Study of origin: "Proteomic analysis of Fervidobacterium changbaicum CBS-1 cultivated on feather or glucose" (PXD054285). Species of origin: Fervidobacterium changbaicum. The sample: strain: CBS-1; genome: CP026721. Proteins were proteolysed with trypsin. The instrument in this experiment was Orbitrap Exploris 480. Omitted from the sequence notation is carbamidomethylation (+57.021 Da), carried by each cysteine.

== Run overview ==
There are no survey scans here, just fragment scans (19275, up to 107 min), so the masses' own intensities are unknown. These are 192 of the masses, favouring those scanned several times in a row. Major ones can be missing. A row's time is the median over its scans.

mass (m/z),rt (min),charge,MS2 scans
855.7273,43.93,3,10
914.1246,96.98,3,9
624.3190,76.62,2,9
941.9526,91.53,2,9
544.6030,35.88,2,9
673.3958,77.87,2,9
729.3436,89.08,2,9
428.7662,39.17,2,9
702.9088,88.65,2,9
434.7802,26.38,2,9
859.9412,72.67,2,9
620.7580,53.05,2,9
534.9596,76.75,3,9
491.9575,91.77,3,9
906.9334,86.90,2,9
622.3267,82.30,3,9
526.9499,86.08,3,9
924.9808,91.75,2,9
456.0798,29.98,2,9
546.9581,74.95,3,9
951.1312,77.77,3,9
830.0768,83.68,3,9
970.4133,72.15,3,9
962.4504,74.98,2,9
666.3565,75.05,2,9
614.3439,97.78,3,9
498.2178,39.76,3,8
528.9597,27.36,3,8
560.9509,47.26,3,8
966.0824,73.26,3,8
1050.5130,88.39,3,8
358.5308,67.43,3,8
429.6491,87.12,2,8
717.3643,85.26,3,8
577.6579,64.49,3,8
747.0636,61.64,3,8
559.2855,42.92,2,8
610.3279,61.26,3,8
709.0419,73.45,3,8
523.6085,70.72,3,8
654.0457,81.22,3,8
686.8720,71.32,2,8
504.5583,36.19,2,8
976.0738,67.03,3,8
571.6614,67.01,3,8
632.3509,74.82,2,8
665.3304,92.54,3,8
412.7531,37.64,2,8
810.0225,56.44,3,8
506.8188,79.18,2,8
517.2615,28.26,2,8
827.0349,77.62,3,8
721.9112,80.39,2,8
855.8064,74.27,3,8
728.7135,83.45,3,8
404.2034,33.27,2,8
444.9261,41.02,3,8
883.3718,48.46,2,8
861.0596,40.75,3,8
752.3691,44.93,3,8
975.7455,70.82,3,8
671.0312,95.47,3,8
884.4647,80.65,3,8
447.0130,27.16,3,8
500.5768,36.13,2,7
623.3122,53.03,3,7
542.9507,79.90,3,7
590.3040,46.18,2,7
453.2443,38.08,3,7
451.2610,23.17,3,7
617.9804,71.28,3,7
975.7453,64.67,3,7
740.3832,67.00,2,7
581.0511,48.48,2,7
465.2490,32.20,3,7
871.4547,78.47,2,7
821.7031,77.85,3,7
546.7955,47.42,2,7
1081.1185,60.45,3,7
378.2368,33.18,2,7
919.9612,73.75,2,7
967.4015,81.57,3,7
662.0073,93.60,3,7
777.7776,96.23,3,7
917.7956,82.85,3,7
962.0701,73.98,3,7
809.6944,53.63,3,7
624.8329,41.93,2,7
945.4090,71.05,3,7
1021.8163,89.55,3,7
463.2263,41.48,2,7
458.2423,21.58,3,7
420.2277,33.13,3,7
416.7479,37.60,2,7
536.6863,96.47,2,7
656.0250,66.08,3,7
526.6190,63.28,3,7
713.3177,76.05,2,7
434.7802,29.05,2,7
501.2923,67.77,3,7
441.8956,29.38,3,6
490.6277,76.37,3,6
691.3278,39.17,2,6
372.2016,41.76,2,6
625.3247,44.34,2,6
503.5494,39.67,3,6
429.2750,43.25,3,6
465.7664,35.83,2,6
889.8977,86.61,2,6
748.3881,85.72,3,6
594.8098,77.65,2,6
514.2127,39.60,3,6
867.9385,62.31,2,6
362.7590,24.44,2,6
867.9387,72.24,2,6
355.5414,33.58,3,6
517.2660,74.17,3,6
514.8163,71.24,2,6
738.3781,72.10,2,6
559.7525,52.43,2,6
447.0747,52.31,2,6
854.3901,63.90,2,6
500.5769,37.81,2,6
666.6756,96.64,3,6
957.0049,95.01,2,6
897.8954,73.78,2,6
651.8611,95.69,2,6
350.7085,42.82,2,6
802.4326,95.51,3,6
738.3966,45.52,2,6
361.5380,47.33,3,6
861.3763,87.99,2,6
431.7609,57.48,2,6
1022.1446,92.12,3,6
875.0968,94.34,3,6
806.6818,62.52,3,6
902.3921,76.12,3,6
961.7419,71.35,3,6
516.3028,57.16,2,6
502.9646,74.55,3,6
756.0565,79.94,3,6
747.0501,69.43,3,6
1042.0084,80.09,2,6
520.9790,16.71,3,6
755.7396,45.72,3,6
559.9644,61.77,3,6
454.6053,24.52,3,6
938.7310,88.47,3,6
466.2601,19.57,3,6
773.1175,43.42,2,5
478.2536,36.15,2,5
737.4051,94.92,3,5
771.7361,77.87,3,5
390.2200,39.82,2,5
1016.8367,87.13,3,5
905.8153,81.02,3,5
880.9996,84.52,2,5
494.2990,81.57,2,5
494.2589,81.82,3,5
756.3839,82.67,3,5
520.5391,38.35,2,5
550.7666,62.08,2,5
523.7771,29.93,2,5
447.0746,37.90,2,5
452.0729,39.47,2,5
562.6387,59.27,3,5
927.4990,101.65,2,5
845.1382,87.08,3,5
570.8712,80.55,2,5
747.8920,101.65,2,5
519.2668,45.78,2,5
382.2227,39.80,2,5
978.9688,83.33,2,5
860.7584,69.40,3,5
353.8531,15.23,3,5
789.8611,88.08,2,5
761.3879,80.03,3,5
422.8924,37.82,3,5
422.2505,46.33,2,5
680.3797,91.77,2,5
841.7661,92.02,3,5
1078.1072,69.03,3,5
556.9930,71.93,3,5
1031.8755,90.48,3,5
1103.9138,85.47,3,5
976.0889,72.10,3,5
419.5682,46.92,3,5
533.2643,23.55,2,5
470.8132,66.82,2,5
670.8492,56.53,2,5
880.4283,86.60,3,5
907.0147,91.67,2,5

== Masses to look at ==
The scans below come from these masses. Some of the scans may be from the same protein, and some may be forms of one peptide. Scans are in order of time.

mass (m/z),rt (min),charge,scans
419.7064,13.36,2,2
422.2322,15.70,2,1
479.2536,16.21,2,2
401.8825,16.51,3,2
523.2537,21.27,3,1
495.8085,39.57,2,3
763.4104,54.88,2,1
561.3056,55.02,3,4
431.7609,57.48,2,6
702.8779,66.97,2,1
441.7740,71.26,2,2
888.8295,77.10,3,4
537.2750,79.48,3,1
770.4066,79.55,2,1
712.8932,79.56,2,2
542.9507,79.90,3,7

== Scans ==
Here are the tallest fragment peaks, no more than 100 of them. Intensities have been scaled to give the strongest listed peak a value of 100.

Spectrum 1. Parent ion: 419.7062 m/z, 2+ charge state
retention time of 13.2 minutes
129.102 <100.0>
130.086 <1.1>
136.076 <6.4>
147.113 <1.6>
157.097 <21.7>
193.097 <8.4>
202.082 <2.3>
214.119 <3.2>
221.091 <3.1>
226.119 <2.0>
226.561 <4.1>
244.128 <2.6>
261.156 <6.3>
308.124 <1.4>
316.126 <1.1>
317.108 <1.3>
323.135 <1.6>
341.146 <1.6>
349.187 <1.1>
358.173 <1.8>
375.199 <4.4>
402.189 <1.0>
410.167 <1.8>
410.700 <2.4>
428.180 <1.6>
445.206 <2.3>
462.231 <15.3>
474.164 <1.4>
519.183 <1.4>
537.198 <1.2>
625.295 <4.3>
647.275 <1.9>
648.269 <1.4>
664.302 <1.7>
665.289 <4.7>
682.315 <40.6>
Annotated peaks: 147.113 = y1, 261.156 = y2, 375.199 = y3, 462.231 = y4, 625.295 = y5, 682.315 = y6, 157.097 = b2, 214.119 = b3, 130.086 = y1-NH3, 244.128 = y2-NH3, 358.173 = y3-NH3, 445.206 = y4-NH3, 664.302 = y6-H2O, 665.289 = y6-NH3, 129.102 = a2, 410.700 = precursor-H2O^2, 193.097 = internal GY-CO, 202.082 = internal SN, 221.091 = internal GY, 308.124 = internal GYS, 316.126 = internal SNN, 136.076 = imm Y
ID: GVGYSNNK (high, 99%)

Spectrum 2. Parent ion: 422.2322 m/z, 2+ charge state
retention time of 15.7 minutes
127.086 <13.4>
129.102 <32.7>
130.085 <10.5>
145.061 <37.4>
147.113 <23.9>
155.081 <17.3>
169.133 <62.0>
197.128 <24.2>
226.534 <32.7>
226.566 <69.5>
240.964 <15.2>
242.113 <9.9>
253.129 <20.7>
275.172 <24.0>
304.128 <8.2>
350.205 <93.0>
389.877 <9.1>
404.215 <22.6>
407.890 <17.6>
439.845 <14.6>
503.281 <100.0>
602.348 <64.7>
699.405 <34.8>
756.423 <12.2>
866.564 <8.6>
Annotated peaks: 147.113 = y1, 275.172 = y3, 404.215 = y4, 503.281 = y5, 602.348 = y6, 699.405 = y7, 350.205 = y7^2, 756.423 = y8, 145.061 = b2, 242.113 = b3, 129.102 = y1-H2O, 130.085 = y1-NH3, 127.086 = internal GP-CO, 155.081 = internal GP, 169.133 = internal PV-CO, 197.128 = internal PV
ID: SGPVVEGAK (high, 99%)

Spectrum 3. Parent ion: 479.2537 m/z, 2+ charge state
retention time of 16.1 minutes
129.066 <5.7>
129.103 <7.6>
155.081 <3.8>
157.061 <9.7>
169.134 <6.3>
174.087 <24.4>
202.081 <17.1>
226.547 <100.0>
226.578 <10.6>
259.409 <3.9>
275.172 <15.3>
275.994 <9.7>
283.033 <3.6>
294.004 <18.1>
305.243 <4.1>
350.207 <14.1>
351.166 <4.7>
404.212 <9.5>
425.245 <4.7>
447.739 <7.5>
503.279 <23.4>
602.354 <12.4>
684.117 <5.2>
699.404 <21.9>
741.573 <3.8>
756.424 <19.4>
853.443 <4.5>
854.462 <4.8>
Relative to scan 2, the neutral mass is about 114.04 Da heavier. Recurring here: scan 2's y3, y4, y5, y6, y7, y7^2 and y8.
Annotated peaks: 275.172 = y3, 404.212 = y4, 503.279 = y5, 602.354 = y6, 699.404 = y7, 350.207 = y7^2, 756.424 = y8, 202.081 = b2, 129.103 = y1-H2O, 174.087 = a2, 129.066 = internal GA, 155.081 = internal GP
ID: NSGPVVEGAK (high, 99%)

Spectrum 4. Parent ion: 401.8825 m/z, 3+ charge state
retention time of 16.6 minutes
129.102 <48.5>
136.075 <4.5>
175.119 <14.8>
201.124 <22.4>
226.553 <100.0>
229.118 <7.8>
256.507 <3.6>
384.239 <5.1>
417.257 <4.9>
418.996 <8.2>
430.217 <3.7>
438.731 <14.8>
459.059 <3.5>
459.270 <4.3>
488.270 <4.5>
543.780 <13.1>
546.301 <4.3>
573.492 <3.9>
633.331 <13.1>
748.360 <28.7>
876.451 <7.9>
Annotated peaks: 175.119 = y1, 459.270 = y4, 546.301 = y5, 633.331 = y6, 748.360 = y7, 876.451 = y8, 438.731 = y8^2, 488.270 = y9^2, 229.118 = b2, 430.217 = y8-NH3^2, 543.780 = y10-H2O^2, 201.124 = a2
ID: VEVKDSSGNLR (high, 99%)

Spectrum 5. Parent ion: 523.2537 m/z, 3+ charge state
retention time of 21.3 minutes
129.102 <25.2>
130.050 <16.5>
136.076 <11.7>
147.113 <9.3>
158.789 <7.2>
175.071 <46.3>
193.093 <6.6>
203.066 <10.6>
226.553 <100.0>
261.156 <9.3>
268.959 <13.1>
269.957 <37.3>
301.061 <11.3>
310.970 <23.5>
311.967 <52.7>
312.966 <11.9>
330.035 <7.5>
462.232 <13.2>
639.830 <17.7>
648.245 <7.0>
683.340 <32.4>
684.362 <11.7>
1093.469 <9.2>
Against scan 1, this peptide measures about 729.34 Da heavier. The peaks in common include that scan's y1, y2 and y4.
Annotated peaks: 147.113 = y1, 261.156 = y2, 462.232 = y4, 639.830 = y12^2, 683.340 = y13^2, 203.066 = b2, 129.102 = y1-H2O, 175.071 = a2, 136.076 = imm Y
ID: DSSGNLRGVGYSNNK (fairly high, 90%)

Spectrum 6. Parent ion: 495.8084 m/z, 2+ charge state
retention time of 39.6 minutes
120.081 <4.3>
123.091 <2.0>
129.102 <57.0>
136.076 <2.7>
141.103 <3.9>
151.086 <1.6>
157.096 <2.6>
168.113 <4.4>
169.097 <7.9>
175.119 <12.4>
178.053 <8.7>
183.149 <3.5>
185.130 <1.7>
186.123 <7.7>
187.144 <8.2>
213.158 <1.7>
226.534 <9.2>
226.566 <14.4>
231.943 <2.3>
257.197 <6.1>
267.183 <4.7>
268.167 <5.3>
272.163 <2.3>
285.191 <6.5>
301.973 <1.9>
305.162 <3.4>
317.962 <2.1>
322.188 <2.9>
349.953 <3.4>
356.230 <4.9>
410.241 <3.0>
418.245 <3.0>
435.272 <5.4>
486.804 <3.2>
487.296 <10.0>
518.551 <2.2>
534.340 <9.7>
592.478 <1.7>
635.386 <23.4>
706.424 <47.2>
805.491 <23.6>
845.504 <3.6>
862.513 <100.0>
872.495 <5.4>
Annotated peaks: 175.119 = y1, 322.188 = y2, 435.272 = y3, 534.340 = y4, 635.386 = y5, 706.424 = y6, 805.491 = y7, 862.513 = y8, 186.123 = b2, 285.191 = b3, 356.230 = b4, 305.162 = y2-NH3, 418.245 = y3-NH3, 168.113 = b2-H2O, 169.097 = b2-NH3, 267.183 = b3-H2O, 268.167 = b3-NH3, 257.197 = a3, 486.804 = precursor-H2O^2, 487.296 = precursor-NH3^2, 129.102 = internal GV-CO, 157.096 = internal GV, 213.158 = internal VL, 120.081 = imm F
ID: KGVATVLFR (high, 99%)

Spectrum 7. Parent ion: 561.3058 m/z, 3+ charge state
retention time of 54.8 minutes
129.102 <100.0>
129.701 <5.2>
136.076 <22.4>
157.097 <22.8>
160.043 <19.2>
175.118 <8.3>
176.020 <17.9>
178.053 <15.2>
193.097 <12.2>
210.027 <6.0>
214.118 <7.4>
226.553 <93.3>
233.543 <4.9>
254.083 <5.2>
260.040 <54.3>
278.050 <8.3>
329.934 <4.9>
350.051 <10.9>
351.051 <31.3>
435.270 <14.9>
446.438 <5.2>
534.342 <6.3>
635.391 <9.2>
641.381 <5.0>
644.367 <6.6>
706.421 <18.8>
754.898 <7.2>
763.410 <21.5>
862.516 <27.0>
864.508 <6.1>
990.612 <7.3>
Against scan 6, this peptide measures about 691.29 Da heavier. Recurring here: that scan's y1, y3, y4, y5, y6 and y8.
Annotated peaks: 175.118 = y1, 435.270 = y3, 534.342 = y4, 635.391 = y5, 706.421 = y6, 862.516 = y8, 990.612 = y9, 763.410 = y14^2, 157.097 = b2, 214.118 = b3, 644.367 = y12-H2O^2, 754.898 = y14-NH3^2, 129.102 = a2, 136.076 = imm Y
ID: GVGYSNNKGVATVLFR (high, 99%)

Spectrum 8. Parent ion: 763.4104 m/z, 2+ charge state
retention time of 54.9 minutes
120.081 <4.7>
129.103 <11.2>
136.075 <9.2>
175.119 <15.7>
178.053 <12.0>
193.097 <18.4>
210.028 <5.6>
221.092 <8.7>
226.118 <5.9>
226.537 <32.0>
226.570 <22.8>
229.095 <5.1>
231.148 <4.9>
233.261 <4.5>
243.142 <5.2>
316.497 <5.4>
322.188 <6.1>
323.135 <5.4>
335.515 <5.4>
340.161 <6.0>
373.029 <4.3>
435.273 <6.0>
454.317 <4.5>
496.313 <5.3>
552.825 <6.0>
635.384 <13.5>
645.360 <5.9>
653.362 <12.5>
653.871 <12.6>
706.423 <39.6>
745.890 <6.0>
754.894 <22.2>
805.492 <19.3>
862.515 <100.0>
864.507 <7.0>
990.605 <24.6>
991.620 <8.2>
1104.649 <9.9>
Against scan 7, this peptide measures about 156.09 Da lighter. The peaks in common include that scan's y1, y3, y5, y6, y8 and y9.
Annotated peaks: 175.119 = y1, 322.188 = y2, 435.273 = y3, 635.384 = y5, 706.423 = y6, 805.492 = y7, 862.515 = y8, 990.605 = y9, 1104.649 = y10, 552.825 = y10^2, 653.362 = y12^2, 221.092 = b2, 193.097 = a2, 754.894 = precursor-NH3^2, 229.095 = internal NN, 120.081 = imm F, 136.075 = imm Y
ID: GYSNNKGVATVLFR (high, 99%)

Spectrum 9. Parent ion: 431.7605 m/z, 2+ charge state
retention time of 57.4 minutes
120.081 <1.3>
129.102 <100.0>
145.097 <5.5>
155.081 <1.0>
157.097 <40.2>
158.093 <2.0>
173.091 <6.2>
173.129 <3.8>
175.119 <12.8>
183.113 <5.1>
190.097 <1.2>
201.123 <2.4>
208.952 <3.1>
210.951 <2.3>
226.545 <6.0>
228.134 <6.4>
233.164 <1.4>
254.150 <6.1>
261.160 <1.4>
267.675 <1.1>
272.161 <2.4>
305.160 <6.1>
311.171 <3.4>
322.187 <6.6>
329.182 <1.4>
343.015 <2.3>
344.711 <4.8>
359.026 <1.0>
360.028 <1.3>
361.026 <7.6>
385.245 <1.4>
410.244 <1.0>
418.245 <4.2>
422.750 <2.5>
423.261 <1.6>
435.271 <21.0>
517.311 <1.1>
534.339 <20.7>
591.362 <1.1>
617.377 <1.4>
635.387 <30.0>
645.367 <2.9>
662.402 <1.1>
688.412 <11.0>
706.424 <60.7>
Relative to scan 6, this peptide measures about 128.10 Da lighter. The peaks in common include that scan's y1, y2, y3, y4, y5 and y6. Moved by the same mass: that scan's b3 to 157.097 (b2 here), b4 to 228.134 (b3 here).
Annotated peaks: 175.119 = y1, 322.187 = y2, 435.271 = y3, 534.339 = y4, 267.675 = y4^2, 635.387 = y5, 706.424 = y6, 157.097 = b2, 228.134 = b3, 329.182 = b4, 158.093 = y1-NH3, 305.160 = y2-NH3, 418.245 = y3-NH3, 517.311 = y4-NH3, 617.377 = y5-H2O, 344.711 = y6-H2O^2, 311.171 = b4-H2O, 410.244 = b5-H2O, 129.102 = a2, 145.097 = internal AT-CO, 155.081 = internal AT-H2O, 173.091 = internal AT, 173.129 = internal TV-CO, 183.113 = internal TV-H2O, 201.123 = internal TV, 233.164 = internal LF-CO, 254.150 = internal VAT-H2O, 261.160 = internal LF, 272.161 = internal VAT, 385.245 = internal ATVL, 120.081 = imm F
ID: GVATVLFR (high, 99%)

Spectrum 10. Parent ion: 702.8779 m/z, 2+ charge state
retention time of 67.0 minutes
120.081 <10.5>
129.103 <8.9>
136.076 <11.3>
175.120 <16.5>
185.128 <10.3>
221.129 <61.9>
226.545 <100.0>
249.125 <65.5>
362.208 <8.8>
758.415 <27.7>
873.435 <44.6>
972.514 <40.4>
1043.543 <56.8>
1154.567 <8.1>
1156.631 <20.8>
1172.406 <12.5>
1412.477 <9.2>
Annotated peaks: 175.120 = y1, 758.415 = y6, 873.435 = y7, 972.514 = y8, 1043.543 = y9, 1156.631 = y10, 249.125 = b2, 362.208 = b3, 221.129 = a2, 185.128 = internal IA, 120.081 = imm F
ID: TFIAVDVNQEIR (high, 99%)

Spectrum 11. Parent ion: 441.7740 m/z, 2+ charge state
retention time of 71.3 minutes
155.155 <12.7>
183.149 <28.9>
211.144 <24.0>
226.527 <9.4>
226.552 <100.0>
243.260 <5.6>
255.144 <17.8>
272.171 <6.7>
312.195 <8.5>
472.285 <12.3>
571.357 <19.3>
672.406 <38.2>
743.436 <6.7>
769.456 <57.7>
Annotated peaks: none made
ID: unassigned

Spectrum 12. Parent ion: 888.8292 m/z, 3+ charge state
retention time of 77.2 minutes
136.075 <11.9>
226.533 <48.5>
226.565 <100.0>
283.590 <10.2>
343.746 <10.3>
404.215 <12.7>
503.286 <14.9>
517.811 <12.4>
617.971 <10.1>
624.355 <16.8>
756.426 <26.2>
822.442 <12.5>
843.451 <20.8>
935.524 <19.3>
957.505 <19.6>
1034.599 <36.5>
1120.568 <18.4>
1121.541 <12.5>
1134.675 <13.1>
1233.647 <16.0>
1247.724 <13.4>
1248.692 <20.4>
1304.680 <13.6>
Relative to scan 3, the neutral mass is about 1706.97 Da heavier. Shared peaks include scan 3's y4, y5 and y8.
Annotated peaks: 404.215 = y4, 503.286 = y5, 756.426 = y8, 843.451 = y9, 957.505 = y10, 1120.568 = y11, 1233.647 = y12, 1304.680 = y13, 822.442 = b8, 935.524 = b9, 1034.599 = b10, 517.811 = b10^2, 1247.724 = b12, 624.355 = b12^2, 136.075 = imm Y
ID: VIVQHSGTLVVNIALYNSGPVVEGAK (fairly high, 90%)

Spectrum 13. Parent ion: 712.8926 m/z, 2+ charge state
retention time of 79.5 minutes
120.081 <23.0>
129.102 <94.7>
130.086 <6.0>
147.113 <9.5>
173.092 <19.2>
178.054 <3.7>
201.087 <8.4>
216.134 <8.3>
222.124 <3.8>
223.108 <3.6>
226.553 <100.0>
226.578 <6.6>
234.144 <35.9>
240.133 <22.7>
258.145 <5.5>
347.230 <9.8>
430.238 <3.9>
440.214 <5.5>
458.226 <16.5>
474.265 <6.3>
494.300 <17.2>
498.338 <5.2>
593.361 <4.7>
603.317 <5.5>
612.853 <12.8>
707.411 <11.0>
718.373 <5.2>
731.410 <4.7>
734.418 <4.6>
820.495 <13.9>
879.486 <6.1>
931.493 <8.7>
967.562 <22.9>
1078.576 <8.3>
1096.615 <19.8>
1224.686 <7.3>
Annotated peaks: 147.113 = y1, 234.144 = y2, 347.230 = y3, 494.300 = y4, 593.361 = y5, 707.411 = y6, 820.495 = y7, 967.562 = y8, 1096.615 = y9, 1224.686 = y10, 612.853 = y10^2, 201.087 = b2, 458.226 = b4, 718.373 = b6, 931.493 = b8, 1078.576 = b9, 129.102 = y1-H2O, 130.086 = y1-NH3, 216.134 = y2-H2O, 440.214 = b4-H2O, 173.092 = a2, 240.133 = internal EK-H2O, 258.145 = internal EK, 120.081 = imm F
ID: AEKEFLNVFISK (high, 99%)

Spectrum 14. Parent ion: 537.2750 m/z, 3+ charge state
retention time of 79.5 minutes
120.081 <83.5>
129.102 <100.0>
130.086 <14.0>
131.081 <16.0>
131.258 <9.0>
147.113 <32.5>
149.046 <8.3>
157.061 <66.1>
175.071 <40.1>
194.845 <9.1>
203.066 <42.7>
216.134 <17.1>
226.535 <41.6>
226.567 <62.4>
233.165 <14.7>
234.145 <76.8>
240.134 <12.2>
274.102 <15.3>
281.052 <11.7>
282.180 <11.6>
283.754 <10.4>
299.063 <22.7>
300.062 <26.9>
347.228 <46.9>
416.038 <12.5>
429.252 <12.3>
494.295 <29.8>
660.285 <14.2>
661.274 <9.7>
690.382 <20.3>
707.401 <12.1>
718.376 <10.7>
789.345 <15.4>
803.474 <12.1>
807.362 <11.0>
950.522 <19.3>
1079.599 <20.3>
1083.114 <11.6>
Relative to scan 13, this peptide measures about 185.03 Da heavier. Shared peaks include that scan's y1, y2, y3 and y4.
Annotated peaks: 147.113 = y1, 234.145 = y2, 347.228 = y3, 494.295 = y4, 690.382 = y6, 803.474 = y7, 950.522 = y8, 203.066 = b2, 274.102 = b3, 660.285 = b6, 807.362 = b7, 129.102 = y1-H2O, 130.086 = y1-NH3, 216.134 = y2-H2O, 789.345 = b7-H2O, 175.071 = a2, 120.081 = imm F
ID: SDAEKEFLN[Ammonia-loss]VFISK (medium, 70%)

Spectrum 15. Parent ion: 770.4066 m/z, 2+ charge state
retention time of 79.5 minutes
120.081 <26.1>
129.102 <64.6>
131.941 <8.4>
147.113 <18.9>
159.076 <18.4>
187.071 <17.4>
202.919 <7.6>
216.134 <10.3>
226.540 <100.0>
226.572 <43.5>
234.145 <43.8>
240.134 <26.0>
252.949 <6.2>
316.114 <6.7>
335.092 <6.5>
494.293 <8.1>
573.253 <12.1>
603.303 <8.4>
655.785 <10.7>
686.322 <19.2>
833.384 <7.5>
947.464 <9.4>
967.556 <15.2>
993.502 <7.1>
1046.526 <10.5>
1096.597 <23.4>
Against scan 13, this peptide measures about 115.03 Da heavier. The peaks in common include scan 13's y1, y2, y4, y8 and y9. Shifted by that mass: scan 13's b2 to 316.114 (b3 here), b4 to 573.253 (b5 here), b8 to 1046.526 (b9 here).
Annotated peaks: 147.113 = y1, 234.145 = y2, 494.293 = y4, 967.556 = y8, 1096.597 = y9, 187.071 = b2, 316.114 = b3, 573.253 = b5, 947.464 = b8, 1046.526 = b9, 129.102 = y1-H2O, 216.134 = y2-H2O, 159.076 = a2, 120.081 = imm F
ID: DAEKEFLNVFISK (high, 99%)

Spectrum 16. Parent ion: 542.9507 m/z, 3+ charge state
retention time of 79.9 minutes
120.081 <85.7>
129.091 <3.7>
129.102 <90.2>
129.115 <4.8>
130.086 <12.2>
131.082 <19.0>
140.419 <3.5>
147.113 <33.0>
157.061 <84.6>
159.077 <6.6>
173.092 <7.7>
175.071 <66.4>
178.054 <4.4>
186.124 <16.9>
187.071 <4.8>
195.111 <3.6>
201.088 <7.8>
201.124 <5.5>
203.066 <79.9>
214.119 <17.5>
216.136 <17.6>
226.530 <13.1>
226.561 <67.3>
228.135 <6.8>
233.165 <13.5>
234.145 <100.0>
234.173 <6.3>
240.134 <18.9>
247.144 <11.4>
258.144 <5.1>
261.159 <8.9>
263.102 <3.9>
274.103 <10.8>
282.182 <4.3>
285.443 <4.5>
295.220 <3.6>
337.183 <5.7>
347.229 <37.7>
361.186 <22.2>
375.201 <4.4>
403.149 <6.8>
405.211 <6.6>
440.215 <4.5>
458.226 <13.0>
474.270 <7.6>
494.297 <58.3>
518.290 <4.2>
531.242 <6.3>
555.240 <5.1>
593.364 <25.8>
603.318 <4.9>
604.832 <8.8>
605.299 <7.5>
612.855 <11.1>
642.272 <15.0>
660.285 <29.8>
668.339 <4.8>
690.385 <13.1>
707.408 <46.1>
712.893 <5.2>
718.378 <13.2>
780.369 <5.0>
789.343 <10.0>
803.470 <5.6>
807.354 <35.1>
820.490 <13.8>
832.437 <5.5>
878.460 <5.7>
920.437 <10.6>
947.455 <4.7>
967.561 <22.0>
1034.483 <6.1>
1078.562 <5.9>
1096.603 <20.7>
Compared with scan 15, the neutral mass is about 87.03 Da heavier. Recurring here: that scan's y1, y2, y4, y8 and y9. Shifted by that mass: that scan's b2 to 274.103 (b3 here), b3 to 403.149 (b4 here), b5 to 660.285 (b6 here), b8 to 1034.483 (b9 here).
Annotated peaks: 147.113 = y1, 234.145 = y2, 347.229 = y3, 494.297 = y4, 593.364 = y5, 707.408 = y6, 820.490 = y7, 967.561 = y8, 1096.603 = y9, 612.855 = y10^2, 712.893 = y12^2, 203.066 = b2, 274.103 = b3, 403.149 = b4, 531.242 = b5, 660.285 = b6, 807.354 = b7, 920.437 = b8, 1034.483 = b9, 129.102 = y1-H2O, 130.086 = y1-NH3, 216.136 = y2-H2O, 690.385 = y6-NH3, 803.470 = y7-NH3, 642.272 = b6-H2O, 789.343 = b7-H2O, 175.071 = a2, 159.077 = internal DA-CO, 173.092 = internal AE-CO, 186.124 = internal NV-CO, 187.071 = internal DA, 201.088 = internal AE, 201.124 = internal IS, 214.119 = internal NV, 228.135 = internal LN, 233.165 = internal FL-CO, 240.134 = internal EK-H2O, 247.144 = internal VF, 258.144 = internal EK, 261.159 = internal FL, 361.186 = internal NVF, 375.201 = internal FLN, 405.211 = internal KEF, 458.226 = internal AEKE, 474.270 = internal FLNV, 120.081 = imm F
ID: SDAEKEFLNVFISK (high, 99%)

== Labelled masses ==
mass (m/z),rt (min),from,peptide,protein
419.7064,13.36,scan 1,GVGYSNNK,Ig-like domain (Group 3) (A0ABX5QRR5)
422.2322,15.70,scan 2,SGPVVEGAK,Ig-like domain (Group 3) (A0ABX5QRR5)
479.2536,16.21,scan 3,NSGPVVEGAK,Ig-like domain (Group 3) (A0ABX5QRR5)
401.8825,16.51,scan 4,VEVKDSSGNLR,Ig-like domain (Group 3) (A0ABX5QRR5)
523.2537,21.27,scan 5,DSSGNLRGVGYSNNK,Ig-like domain (Group 3) (A0ABX5QRR5)
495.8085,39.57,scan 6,KGVATVLFR,Ig-like domain (Group 3) (A0ABX5QRR5)
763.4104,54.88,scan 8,GYSNNKGVATVLFR,Ig-like domain (Group 3) (A0ABX5QRR5)
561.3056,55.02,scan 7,GVGYSNNKGVATVLFR,Ig-like domain (Group 3) (A0ABX5QRR5)
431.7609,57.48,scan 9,GVATVLFR,Ig-like domain (Group 3) (A0ABX5QRR5)
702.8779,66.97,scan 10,TFIAVDVNQEIR,-
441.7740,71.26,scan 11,no label,-
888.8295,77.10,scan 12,VIVQHSGTLVVNIALYNSGPVVEGAK,Ig-like domain (Group 3) (A0ABX5QRR5)
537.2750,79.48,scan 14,SDAEKEFLN[Ammonia-loss]VFISK (uncertain),"Ig-like domain (Group 3) (A0ABX5QRR5), if the peptide is right"
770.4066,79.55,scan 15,DAEKEFLNVFISK,Ig-like domain (Group 3) (A0ABX5QRR5)
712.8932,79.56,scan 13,AEKEFLNVFISK,Ig-like domain (Group 3) (A0ABX5QRR5)
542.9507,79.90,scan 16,SDAEKEFLNVFISK,Ig-like domain (Group 3) (A0ABX5QRR5)

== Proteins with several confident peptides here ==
- Scans 1, 2, 3, 4, 5, 6, 7, 8, 9, 12, 13, 15 and 16: 13 peptides of Ig-like domain (Group 3) (CBS1_04245, A0ABX5QRR5). These scans cover residues 112-178 of its 656 residues. Scan 14 may belong here too.